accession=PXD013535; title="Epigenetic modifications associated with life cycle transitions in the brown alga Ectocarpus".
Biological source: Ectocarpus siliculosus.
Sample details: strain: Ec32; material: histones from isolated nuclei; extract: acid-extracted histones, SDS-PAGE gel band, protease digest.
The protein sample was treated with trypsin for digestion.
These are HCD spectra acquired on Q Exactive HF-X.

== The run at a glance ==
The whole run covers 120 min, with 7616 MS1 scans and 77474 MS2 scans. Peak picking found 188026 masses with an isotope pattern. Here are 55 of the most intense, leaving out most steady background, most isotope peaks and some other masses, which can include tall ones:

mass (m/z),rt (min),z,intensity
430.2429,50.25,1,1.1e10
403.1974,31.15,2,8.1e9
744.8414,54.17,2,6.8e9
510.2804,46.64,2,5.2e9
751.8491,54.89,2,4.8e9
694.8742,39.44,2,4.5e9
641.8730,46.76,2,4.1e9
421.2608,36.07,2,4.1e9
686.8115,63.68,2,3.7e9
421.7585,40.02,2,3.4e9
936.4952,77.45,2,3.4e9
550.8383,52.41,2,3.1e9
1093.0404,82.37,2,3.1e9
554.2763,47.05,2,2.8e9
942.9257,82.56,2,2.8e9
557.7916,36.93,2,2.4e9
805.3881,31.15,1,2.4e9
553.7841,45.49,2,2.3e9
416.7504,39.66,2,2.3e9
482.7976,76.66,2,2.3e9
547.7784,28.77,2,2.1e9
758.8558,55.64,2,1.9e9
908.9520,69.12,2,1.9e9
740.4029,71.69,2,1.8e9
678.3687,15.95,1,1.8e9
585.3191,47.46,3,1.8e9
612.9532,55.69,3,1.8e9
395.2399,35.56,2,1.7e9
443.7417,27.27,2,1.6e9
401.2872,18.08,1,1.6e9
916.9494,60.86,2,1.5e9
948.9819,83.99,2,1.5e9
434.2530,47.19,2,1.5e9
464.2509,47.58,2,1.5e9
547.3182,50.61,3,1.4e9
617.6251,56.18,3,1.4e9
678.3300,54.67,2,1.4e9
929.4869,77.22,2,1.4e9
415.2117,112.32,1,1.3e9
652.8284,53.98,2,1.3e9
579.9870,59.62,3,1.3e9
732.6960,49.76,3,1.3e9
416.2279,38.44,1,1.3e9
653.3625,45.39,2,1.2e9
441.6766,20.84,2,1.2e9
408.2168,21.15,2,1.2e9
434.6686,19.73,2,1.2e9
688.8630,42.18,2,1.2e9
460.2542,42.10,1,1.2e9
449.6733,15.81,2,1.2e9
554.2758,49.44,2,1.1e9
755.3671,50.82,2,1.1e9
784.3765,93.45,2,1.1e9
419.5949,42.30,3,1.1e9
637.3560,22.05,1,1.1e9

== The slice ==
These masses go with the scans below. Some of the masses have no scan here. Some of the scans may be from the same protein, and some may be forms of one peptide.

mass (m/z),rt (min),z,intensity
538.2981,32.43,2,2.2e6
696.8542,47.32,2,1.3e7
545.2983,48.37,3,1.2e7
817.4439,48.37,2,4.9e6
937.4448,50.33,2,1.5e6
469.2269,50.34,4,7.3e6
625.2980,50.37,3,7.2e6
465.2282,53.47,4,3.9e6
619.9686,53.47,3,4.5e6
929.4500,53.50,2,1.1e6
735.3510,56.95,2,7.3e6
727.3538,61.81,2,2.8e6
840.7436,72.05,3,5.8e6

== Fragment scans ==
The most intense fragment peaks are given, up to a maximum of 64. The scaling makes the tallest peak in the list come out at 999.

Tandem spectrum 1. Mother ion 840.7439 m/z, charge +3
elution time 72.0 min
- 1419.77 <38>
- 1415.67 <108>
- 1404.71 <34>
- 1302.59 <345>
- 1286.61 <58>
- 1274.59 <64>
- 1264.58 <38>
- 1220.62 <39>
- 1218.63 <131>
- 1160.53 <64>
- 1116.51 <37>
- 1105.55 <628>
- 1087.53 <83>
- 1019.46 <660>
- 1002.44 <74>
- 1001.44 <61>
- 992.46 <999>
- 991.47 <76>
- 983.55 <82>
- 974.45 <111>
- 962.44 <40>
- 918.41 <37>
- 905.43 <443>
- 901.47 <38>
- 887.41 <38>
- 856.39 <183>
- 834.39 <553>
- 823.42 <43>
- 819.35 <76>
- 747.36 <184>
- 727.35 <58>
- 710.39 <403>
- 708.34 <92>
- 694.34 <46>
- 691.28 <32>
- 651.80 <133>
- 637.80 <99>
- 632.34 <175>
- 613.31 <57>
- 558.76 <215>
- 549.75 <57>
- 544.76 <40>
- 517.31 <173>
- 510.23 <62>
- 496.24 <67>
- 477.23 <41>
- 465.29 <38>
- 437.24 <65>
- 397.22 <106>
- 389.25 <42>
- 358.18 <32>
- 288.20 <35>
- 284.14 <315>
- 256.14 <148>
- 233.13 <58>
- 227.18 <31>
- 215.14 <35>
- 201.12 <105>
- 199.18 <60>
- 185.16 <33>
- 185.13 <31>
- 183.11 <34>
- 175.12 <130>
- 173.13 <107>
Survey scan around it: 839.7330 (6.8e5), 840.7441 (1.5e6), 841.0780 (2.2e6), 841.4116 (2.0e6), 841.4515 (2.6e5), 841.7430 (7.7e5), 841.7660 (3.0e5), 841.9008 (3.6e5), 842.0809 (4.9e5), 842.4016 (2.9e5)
Ions assigned: 175.12 [y1 +R]; 288.20 [y2 +I]; 389.25 [y3 +T]; 517.31 [y4 +Q]; 632.34 [y5 +D]; 747.36 [y6 +D]; 834.39 [y7 +S]; 905.43 [y8 +A]; 992.46 [y9 +S]; 1105.55 [y10 +I]; 1218.63 [y11 +I]; 1404.71 [y12 +W]; 201.12 [b2 +TV]; 613.31 [b5 +QFH]; 727.35 [b6 +N]; 856.39 [b7 +E]; 1019.46 [b8 +Y]; 510.23 [b8++]; 1116.51 [b9 +P]; 558.76 [b9++]; 1302.59 [b10 +W]; 651.80 [b10++]; 1415.67 [b11 +I]; 708.34 [b11++]; 887.41 [y8-H2O]; 974.45 [y9-H2O]; 1087.53 [y10-H2O]; 544.76 [y10-NH3++]; 694.34 [y12-NH3++]; 183.11 [b2-H2O]; 1001.44 [b8-H2O]; 1002.44 [b8-NH3]; 549.75 [b9-H2O++]; 173.13 [a2]; 991.47 [a8]; 1274.59 [a10]; 199.18 [int. II-CO]; 215.14 [int. TI]; 227.18 [int. II]; 256.14 [int. PW-CO]; 284.14 [int. PW]; 397.22 [int. PWI]
Peptide candidates:
1) TVQFHNEYPWIISASDDQTIR, confident

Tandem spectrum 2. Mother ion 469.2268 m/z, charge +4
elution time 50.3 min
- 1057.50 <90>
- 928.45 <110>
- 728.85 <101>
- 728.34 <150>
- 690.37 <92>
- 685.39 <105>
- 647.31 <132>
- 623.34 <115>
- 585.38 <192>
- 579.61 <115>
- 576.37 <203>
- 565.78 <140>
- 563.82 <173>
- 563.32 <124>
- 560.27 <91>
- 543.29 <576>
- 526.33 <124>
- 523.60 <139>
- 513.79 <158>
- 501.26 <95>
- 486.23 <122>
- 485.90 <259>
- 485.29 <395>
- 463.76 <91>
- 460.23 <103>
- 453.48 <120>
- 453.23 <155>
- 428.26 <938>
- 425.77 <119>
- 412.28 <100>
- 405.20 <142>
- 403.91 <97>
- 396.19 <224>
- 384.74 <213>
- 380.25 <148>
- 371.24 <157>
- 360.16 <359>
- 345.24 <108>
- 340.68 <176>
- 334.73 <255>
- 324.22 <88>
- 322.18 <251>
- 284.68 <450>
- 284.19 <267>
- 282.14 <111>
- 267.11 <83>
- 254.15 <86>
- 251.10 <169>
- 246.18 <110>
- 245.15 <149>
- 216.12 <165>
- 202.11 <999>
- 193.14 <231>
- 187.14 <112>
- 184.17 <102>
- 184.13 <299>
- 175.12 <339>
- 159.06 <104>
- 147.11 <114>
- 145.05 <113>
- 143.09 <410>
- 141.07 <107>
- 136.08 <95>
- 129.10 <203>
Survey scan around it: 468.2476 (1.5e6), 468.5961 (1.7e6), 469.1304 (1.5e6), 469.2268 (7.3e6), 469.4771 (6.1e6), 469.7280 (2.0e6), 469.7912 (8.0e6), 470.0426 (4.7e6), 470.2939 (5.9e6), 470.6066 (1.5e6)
Ions assigned: 175.12 [y1 +R]; 371.24 [y3 +PV]; 428.26 [y4 +G]; 543.29 [y5 +D]; 340.68 [y6++ +H]; 405.20 [y7++ +E]; 485.90 [y12+++]; 523.60 [y13+++ +L]; 396.19 [y7-H2O++]; 141.07 [b2-CH4SO]; 453.23 [prec-CH4SO++++]; 254.15 [int. GPV]; 453.48 [prec-CH4SO++++ M+1]
Peptide candidates:
1) M(+15.99)GTLLDRFDEHDGPVR, confident

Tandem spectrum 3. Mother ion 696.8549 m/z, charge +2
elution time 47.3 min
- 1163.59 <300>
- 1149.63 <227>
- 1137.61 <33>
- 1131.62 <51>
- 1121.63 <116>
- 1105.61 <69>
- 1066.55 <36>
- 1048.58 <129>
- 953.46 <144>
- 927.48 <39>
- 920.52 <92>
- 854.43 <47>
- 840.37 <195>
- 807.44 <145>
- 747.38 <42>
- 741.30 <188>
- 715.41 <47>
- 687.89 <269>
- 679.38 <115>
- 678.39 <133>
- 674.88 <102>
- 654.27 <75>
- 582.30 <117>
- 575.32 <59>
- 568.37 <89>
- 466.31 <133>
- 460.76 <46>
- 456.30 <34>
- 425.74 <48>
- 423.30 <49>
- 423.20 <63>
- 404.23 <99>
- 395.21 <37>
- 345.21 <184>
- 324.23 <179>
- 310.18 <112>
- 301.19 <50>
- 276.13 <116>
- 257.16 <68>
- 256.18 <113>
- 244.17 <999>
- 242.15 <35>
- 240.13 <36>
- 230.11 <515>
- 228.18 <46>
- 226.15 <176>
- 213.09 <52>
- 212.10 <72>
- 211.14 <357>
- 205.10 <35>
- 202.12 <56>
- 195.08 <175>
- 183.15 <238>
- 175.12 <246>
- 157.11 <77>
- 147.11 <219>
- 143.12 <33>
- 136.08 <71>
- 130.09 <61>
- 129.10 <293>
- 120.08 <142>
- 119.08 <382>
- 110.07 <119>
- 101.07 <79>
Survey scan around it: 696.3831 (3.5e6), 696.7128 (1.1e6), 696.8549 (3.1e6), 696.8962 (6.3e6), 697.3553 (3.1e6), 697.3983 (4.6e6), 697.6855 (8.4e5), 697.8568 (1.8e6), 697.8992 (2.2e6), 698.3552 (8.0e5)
Ions assigned: 147.11 [y1 +K]; 310.18 [y2 +Y]; 654.27 [y6]; 741.30 [y7 +S]; 840.37 [y8 +V]; 953.46 [y9 +I]; 1066.55 [y10 +L]; 1163.59 [y11 +P]; 582.30 [y11++]; 230.11 [b2 +TQ]; 129.10 [y1-H2O]; 130.09 [y1-NH3]; 212.10 [b2-H2O]; 213.09 [b2-NH3]; 202.12 [a2]; 324.23 [int. PLI]; 423.30 [int. PLIV]; 101.07 [Q immonium]; 136.08 [Y immonium]
Peptide candidates:
1) TQPLIVSGGDDYK, confident
Another precursor seems to contribute: RVPLPDELQTPK (2+, m/z 696.90): 244.17 [y2]; 256.18 [b2]; 345.21 [y3]; 466.31 [b4]; 678.39 [b6]; 807.44 [b7]; 920.52 [b8]; 927.48 [y8]; 1048.58 [b9]; 1137.61 [y10]; 1149.63 [b10]

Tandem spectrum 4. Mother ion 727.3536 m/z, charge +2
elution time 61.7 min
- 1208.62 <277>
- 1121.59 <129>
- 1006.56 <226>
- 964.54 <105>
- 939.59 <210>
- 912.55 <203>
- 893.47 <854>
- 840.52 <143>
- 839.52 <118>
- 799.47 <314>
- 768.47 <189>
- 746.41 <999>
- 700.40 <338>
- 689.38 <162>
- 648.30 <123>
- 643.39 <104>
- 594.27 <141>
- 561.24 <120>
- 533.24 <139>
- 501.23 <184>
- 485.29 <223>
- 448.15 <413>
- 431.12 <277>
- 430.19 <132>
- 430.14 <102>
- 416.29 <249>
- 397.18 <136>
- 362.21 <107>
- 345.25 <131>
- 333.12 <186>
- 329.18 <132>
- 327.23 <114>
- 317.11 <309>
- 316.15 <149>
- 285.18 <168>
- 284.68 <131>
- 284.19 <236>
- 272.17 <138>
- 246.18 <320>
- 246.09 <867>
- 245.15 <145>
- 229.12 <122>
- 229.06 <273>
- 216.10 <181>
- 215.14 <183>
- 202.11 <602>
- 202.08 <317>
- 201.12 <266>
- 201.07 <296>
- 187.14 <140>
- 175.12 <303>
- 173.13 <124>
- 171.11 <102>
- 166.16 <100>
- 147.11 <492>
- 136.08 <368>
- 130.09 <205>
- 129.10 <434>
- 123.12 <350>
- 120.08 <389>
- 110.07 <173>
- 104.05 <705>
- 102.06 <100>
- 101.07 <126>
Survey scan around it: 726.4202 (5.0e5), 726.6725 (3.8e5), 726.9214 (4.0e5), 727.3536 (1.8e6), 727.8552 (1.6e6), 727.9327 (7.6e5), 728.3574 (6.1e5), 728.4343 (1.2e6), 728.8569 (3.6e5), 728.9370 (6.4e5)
Ions assigned: 147.11 [y1 +K]; 246.18 [y2 +V]; 345.25 [y3 +V]; 416.29 [y4 +A]; 689.38 [y7 +GTD]; 746.41 [y8 +G]; 893.47 [y9 +F]; 1006.56 [y10 +L]; 1121.59 [y11 +D]; 1208.62 [y12 +S]; 246.09 [b2 +MN]; 333.12 [b3 +S]; 448.15 [b4 +D]; 561.24 [b5 +L]; 129.10 [y1-H2O]; 130.09 [y1-NH3]; 229.06 [b2-NH3]; 430.14 [b4-H2O]; 431.12 [b4-NH3]; 533.24 [a5]; 171.11 [int. AV]; 201.12 [int. DL-CO]; 202.08 [int. NS]; 216.10 [int. GGT]; 229.12 [int. DL]; 316.15 [int. SDL]; 317.11 [int. NSD]; 430.19 [int. NSDL]; 104.05 [M immonium]; 120.08 [F immonium]
Peptide candidates:
1) MNSDLFGGTDAVVK, confident

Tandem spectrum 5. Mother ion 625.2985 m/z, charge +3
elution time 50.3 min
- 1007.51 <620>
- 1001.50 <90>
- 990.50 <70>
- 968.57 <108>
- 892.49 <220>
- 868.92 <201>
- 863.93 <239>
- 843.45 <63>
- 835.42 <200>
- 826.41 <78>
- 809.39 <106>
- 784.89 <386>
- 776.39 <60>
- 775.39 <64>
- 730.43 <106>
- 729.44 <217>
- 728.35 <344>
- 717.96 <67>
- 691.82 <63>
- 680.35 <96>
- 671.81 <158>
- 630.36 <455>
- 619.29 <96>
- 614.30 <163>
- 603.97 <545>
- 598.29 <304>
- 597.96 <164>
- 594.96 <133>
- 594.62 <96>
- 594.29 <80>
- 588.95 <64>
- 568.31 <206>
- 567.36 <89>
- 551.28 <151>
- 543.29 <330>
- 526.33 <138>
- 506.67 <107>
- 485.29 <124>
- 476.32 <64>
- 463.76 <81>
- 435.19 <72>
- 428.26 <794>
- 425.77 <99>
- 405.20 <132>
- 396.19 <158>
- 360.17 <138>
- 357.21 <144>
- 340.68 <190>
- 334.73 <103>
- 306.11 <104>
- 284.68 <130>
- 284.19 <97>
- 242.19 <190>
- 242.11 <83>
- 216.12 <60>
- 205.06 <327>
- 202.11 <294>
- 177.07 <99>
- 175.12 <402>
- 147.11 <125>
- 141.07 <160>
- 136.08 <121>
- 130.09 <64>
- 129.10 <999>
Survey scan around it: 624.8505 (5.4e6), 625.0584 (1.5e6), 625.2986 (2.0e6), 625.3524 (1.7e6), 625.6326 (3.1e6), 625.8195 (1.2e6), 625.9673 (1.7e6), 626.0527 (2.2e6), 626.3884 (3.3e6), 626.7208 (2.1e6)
The same neutral mass as scan 2, at another charge and at about the same time. The peaks in common include that scan's y1, y4, y5, y6++ and y7++.
Ions assigned: 175.12 [y1 +R]; 428.26 [y4 +GPV]; 543.29 [y5 +D]; 680.35 [y6 +H]; 340.68 [y6++]; 809.39 [y7 +E]; 405.20 [y7++]; 614.30 [y10++ +RFD]; 671.81 [y11++ +D]; 728.35 [y12++ +L]; 784.89 [y13++ +L]; 835.42 [y14++ +T]; 863.93 [y15++ +G]; 205.06 [b2 +M(+15.99)G]; 306.11 [b3 +T]; 396.19 [y7-H2O++]; 776.39 [y13-NH3++]; 826.41 [y14-H2O++]; 141.07 [b2-CH4SO]; 242.11 [b3-CH4SO]; 1001.50 [b9-CH4SO]; 177.07 [a2]; 603.97 [prec-CH4SO+++]; 619.29 [prec-H2O+++]
Peptide candidates:
1) M(+15.99)GTLLDRFDEHDGPVR, confident

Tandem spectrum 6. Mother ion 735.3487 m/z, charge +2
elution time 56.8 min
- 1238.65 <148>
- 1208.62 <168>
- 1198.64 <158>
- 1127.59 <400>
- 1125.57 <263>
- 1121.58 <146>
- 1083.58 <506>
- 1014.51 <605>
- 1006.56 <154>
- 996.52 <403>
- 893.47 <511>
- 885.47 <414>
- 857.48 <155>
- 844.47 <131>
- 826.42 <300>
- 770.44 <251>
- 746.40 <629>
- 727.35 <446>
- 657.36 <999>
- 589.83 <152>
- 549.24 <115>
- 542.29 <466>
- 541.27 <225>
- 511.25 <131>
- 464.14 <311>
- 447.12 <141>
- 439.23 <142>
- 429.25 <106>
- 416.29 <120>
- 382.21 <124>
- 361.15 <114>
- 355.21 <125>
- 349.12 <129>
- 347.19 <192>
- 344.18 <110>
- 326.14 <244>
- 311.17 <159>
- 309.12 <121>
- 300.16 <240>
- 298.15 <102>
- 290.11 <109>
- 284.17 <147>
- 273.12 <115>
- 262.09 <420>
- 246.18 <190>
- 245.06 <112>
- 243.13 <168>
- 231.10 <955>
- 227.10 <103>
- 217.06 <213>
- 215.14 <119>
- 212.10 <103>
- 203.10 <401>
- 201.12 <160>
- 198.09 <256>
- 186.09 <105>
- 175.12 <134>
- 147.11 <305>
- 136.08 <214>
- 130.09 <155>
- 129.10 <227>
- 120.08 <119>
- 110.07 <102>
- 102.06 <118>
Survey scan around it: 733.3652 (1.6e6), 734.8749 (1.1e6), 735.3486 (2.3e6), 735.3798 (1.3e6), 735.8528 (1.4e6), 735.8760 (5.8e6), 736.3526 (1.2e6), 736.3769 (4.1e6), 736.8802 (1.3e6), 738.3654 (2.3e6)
Compared with scan 4, the neutral mass is about 15.99 Da heavier. The peaks in common include that scan's y1, y2, y4, y8, y9, y10, y11 and y12. Shifted by that mass: scan 4's b2 to 262.09, b3 to 349.12, b4 to 464.14.
Ions assigned: 147.11 [y1 +K]; 246.18 [y2 +V]; 416.29 [y4 +AV]; 746.40 [y8]; 893.47 [y9 +F]; 1006.56 [y10 +L]; 1121.58 [y11 +D]; 1208.62 [y12 +S]; 262.09 [b2 +M(+15.99)N]; 349.12 [b3 +S]; 464.14 [b4 +D]; 129.10 [y1-H2O]; 130.09 [y1-NH3]; 198.09 [b2-CH4SO]; 245.06 [b2-NH3]; 447.12 [b4-NH3]; 120.08 [F immonium]
Peptide candidates:
1) M(+15.99)NSDLFGGTDAVVK, confident
Another precursor seems to contribute: TEIEGLVWGEAHK (2+, m/z 734.88): 231.10 [b2]; 284.17 [y2]; 344.18 [b3]; 355.21 [y3]; 541.27 [y5]; 727.35 [y6]; 826.42 [y7]; 996.52 [y9]; 1125.57 [y10]; 1238.65 [y11]

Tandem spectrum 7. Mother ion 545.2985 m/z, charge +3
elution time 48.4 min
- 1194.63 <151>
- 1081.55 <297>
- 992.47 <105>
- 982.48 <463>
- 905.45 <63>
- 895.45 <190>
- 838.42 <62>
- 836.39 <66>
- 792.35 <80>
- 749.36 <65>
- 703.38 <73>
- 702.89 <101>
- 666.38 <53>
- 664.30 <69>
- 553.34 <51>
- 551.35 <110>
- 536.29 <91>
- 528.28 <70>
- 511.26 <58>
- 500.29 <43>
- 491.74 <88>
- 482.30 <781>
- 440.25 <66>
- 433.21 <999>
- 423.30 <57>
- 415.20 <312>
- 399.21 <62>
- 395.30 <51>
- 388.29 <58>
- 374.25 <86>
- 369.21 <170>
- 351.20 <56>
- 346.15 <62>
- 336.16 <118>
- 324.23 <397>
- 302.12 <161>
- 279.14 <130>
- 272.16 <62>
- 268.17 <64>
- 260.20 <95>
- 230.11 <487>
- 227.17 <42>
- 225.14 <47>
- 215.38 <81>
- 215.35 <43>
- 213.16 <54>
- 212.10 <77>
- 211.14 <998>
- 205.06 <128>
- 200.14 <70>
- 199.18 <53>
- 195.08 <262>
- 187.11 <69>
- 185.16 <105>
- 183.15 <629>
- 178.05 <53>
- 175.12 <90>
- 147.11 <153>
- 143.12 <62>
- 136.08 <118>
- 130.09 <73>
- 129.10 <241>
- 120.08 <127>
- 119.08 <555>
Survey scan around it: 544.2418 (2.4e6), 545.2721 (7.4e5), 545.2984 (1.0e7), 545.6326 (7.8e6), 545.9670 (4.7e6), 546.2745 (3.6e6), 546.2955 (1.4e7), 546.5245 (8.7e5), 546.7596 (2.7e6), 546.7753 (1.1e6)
Relative to scan 3, this peptide measures about 241.18 Da heavier. Shared peaks include scan 3's b2 and y1. Moved by the same mass: scan 3's y2 to 551.35 (y4 here), y6 to 895.45 (y8 here), y7 to 982.48 (y9 here), y8 to 1081.55 (y10 here), y9 to 1194.63 (y11 here).
Ions assigned: 147.11 [y1 +K]; 260.20 [y2 +I]; 388.29 [y3 +K]; 551.35 [y4 +Y]; 666.38 [y5 +D]; 838.42 [y7 +GD]; 895.45 [y8 +G]; 982.48 [y9 +S]; 491.74 [y9++]; 1081.55 [y10 +V]; 1194.63 [y11 +I]; 702.89 [y13++ +PL]; 230.11 [b2 +TQ]; 440.25 [b4 +PL]; 553.34 [b5 +I]; 129.10 [y1-H2O]; 130.09 [y1-NH3]; 212.10 [b2-H2O]; 324.23 [int. PLI]; 423.30 [int. PLIV]; 136.08 [Y immonium]
Peptide candidates:
1) TQPLIVSGGDDYKIK, confident

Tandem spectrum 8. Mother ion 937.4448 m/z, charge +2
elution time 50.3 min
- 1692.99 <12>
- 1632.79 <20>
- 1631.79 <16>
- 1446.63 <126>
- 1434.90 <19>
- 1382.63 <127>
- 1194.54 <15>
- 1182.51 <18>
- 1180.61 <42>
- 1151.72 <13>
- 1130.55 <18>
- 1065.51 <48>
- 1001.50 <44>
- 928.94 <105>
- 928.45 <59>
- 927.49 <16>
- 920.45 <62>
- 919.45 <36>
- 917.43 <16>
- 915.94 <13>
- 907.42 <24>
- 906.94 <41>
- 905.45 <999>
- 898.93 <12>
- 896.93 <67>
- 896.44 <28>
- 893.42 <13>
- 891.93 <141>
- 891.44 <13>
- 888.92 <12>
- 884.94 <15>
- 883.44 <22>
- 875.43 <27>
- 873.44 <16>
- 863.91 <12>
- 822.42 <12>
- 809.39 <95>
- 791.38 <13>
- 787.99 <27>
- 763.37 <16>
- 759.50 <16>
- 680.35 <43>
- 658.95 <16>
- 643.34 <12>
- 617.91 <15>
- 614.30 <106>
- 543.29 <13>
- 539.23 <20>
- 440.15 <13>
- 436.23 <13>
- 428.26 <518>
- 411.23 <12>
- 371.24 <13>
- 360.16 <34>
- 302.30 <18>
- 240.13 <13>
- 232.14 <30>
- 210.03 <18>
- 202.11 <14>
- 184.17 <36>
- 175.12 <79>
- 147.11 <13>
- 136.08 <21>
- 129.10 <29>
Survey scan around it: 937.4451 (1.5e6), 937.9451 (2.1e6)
The same neutral mass as scan 5, in a different charge state and at about the same time. Shared peaks include scan 5's y1, y4, y5, y6, y7, y10++ and y15++.
Ions assigned: 175.12 [y1 +R]; 371.24 [y3 +PV]; 428.26 [y4 +G]; 543.29 [y5 +D]; 680.35 [y6 +H]; 809.39 [y7 +E]; 614.30 [y10++ +RFD]; 863.91 [y15++]; 1065.51 [b9]; 1194.54 [b10 +E]; 1446.63 [b12 +HD]; 411.23 [y4-NH3]; 791.38 [y7-H2O]; 1001.50 [b9-CH4SO]; 1130.55 [b10-CH4SO]; 1382.63 [b12-CH4SO]; 905.45 [prec-CH4SO++]; 928.45 [prec-H2O++]; 928.94 [prec-NH3++]
Peptide candidates:
1) M(+15.99)GTLLDRFDEHDGPVR, confident

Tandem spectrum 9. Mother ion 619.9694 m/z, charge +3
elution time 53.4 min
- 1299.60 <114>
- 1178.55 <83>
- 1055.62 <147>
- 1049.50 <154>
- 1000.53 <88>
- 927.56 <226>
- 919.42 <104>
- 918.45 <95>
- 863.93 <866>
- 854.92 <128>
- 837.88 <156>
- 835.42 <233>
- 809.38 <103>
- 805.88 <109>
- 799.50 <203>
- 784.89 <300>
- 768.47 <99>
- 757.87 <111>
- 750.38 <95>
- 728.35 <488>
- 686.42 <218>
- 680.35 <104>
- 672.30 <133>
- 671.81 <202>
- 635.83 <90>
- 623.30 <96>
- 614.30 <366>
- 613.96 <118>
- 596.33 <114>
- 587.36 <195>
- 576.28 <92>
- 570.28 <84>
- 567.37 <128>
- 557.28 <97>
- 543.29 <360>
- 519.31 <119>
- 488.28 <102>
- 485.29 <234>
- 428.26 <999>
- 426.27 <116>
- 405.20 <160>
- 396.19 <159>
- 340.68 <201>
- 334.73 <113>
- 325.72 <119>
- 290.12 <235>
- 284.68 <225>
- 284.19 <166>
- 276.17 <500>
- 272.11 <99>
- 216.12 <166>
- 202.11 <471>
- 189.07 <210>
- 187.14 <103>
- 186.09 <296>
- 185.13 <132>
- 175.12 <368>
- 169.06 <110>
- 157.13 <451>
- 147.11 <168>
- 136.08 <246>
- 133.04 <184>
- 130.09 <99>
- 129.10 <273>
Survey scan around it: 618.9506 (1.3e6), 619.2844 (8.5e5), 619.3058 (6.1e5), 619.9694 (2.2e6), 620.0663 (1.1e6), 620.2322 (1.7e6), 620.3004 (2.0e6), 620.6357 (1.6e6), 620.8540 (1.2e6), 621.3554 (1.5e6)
Against scan 5, this peptide measures about 15.99 Da lighter. Recurring here: scan 5's y6++, y7++, y10++, y11++, y12++, y13++, y14++ and y15++. Moved by the same mass: scan 5's b3 to 290.12.
Ions assigned: 175.12 [y1 +R]; 428.26 [y4 +GPV]; 543.29 [y5 +D]; 680.35 [y6 +H]; 340.68 [y6++]; 405.20 [y7++ +E]; 614.30 [y10++ +RFD]; 671.81 [y11++ +D]; 728.35 [y12++ +L]; 784.89 [y13++ +L]; 835.42 [y14++ +T]; 557.28 [y14+++]; 863.93 [y15++ +G]; 189.07 [b2 +MG]; 290.12 [b3 +T]; 1049.50 [b9]; 1178.55 [b10 +E]; 396.19 [y7-H2O++]; 854.92 [y15-H2O++]; 272.11 [b3-H2O]; 613.96 [prec-H2O+++]
Peptide candidates:
1) MGTLLDRFDEHDGPVR, confident
Another precursor seems to contribute: GQQGALVVVDRV (2+, m/z 620.85): 186.09 [b2]; 488.28 [y4]; 686.42 [y6]; 799.50 [y7]; 927.56 [y9]; 1055.62 [y10]

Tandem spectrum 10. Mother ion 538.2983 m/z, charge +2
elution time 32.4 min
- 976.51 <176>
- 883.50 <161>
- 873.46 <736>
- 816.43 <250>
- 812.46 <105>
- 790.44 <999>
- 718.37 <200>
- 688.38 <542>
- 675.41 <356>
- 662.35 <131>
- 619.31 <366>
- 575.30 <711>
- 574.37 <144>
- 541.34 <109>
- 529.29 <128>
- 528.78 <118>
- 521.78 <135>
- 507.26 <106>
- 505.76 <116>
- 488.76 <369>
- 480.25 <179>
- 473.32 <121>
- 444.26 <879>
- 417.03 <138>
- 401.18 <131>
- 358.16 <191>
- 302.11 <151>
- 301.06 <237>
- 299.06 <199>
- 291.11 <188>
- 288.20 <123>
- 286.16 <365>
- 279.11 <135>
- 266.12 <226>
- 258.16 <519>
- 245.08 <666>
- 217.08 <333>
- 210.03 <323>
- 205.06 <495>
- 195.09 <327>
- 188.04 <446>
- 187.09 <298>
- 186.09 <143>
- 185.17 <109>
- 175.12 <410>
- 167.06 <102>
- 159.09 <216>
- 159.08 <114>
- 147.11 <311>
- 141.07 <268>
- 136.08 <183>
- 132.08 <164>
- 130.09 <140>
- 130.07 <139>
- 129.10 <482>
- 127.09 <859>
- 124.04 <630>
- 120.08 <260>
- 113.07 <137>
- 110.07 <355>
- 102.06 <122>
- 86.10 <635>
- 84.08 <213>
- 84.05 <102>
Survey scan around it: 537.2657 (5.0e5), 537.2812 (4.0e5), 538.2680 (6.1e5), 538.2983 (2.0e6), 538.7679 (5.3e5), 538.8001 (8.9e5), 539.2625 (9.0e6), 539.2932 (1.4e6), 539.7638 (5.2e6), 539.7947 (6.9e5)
Ions assigned: 147.11 [y1 +K]; 473.32 [y4 +GLR]; 574.37 [y5 +T]; 675.41 [y6 +T]; 790.44 [y7 +D]; 976.51 [y8 +W]; 488.76 [y8++]; 286.16 [b2 +VW]; 401.18 [b3 +D]; 129.10 [y1-H2O]; 130.09 [y1-NH3]; 480.25 [y8-NH3++]; 258.16 [a2]; 529.29 [prec-H2O++]; 84.08 [K-NH3 immonium]; 86.10 [L/I immonium]; 159.09 [W immonium]
Peptide candidates:
1) VWDTTGLRK, fairly confident
Another precursor seems to contribute: GM(+15.99)GQIMPTAR (2+, m/z 539.26): 175.12 [y1]; 205.06 [b2]; 444.26 [y4]; 575.30 [y5]; 688.38 [y6]; 873.46 [y8]

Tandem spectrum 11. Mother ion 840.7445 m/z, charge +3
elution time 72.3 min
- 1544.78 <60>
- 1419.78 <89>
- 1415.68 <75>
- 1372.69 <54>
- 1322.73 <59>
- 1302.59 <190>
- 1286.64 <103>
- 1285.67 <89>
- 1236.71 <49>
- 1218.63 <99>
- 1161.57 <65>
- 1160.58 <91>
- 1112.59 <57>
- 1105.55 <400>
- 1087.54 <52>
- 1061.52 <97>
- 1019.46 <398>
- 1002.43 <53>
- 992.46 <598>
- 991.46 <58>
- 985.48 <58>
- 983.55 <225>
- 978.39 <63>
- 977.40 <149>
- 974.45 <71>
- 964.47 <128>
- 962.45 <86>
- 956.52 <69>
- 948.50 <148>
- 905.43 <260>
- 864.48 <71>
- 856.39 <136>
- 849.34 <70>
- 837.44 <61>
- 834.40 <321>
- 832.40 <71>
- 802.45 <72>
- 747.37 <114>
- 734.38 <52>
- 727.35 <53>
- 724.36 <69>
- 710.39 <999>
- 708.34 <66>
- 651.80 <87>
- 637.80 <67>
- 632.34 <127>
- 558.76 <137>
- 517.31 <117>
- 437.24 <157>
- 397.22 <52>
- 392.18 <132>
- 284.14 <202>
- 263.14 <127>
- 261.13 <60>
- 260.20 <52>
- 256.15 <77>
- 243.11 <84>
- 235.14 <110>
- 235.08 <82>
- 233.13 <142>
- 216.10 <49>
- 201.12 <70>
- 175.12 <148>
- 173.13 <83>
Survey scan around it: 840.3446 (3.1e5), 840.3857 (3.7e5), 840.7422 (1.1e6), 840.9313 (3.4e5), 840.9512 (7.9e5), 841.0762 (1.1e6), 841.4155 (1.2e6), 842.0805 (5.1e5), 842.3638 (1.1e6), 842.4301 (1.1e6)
The same precursor as scan 1 and at about the same time. The peaks in common include that scan's y4, y5, y6, y7, y8, y9, y10 and y11.
Ions assigned: 175.12 [y1 +R]; 517.31 [y4 +QTI]; 632.34 [y5 +D]; 747.37 [y6 +D]; 834.40 [y7 +S]; 905.43 [y8 +A]; 992.46 [y9 +S]; 1105.55 [y10 +I]; 1218.63 [y11 +I]; 201.12 [b2 +TV]; 727.35 [b6]; 856.39 [b7 +E]; 1019.46 [b8 +Y]; 558.76 [b9++ +P]; 1302.59 [b10 +W]; 651.80 [b10++]; 1415.68 [b11 +I]; 708.34 [b11++]; 974.45 [y9-H2O]; 1087.54 [y10-H2O]; 1002.43 [b8-NH3]; 173.13 [a2]; 991.46 [a8]; 256.15 [int. PW-CO]; 284.14 [int. PW]; 397.22 [int. PWI]
Peptide candidates:
1) TVQFHNEYPWIISASDDQTIR, confident

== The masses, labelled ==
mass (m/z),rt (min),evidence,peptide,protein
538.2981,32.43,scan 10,VWDTTGLRK,CPC23
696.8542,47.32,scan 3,TQPLIVSGGDDYK,CPC23
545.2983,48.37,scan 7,TQPLIVSGGDDYKIK,CPC23
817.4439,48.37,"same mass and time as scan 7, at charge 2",TQPLIVSGGDDYKIK,CPC23
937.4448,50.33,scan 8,M(+15.99)GTLLDRFDEHDGPVR,CPC23
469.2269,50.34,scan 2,M(+15.99)GTLLDRFDEHDGPVR,CPC23
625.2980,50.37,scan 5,M(+15.99)GTLLDRFDEHDGPVR,CPC23
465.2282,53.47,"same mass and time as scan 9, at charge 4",MGTLLDRFDEHDGPVR,CPC23
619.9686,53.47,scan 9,MGTLLDRFDEHDGPVR,CPC23
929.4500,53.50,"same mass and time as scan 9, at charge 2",MGTLLDRFDEHDGPVR,CPC23
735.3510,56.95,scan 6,M(+15.99)NSDLFGGTDAVVK,CPC23
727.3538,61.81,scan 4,MNSDLFGGTDAVVK,CPC23
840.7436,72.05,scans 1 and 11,TVQFHNEYPWIISASDDQTIR,CPC23

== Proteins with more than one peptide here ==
- Scans 1, 2, 3, 4, 5, 6, 7, 8, 9, 10 and 11: 6 peptides of Coatomer subunit alpha (CPC23, D8LL95). These scans cover residues 40-55, 62-76, 98-118, 161-169 and 188-201 of its 1258 residues.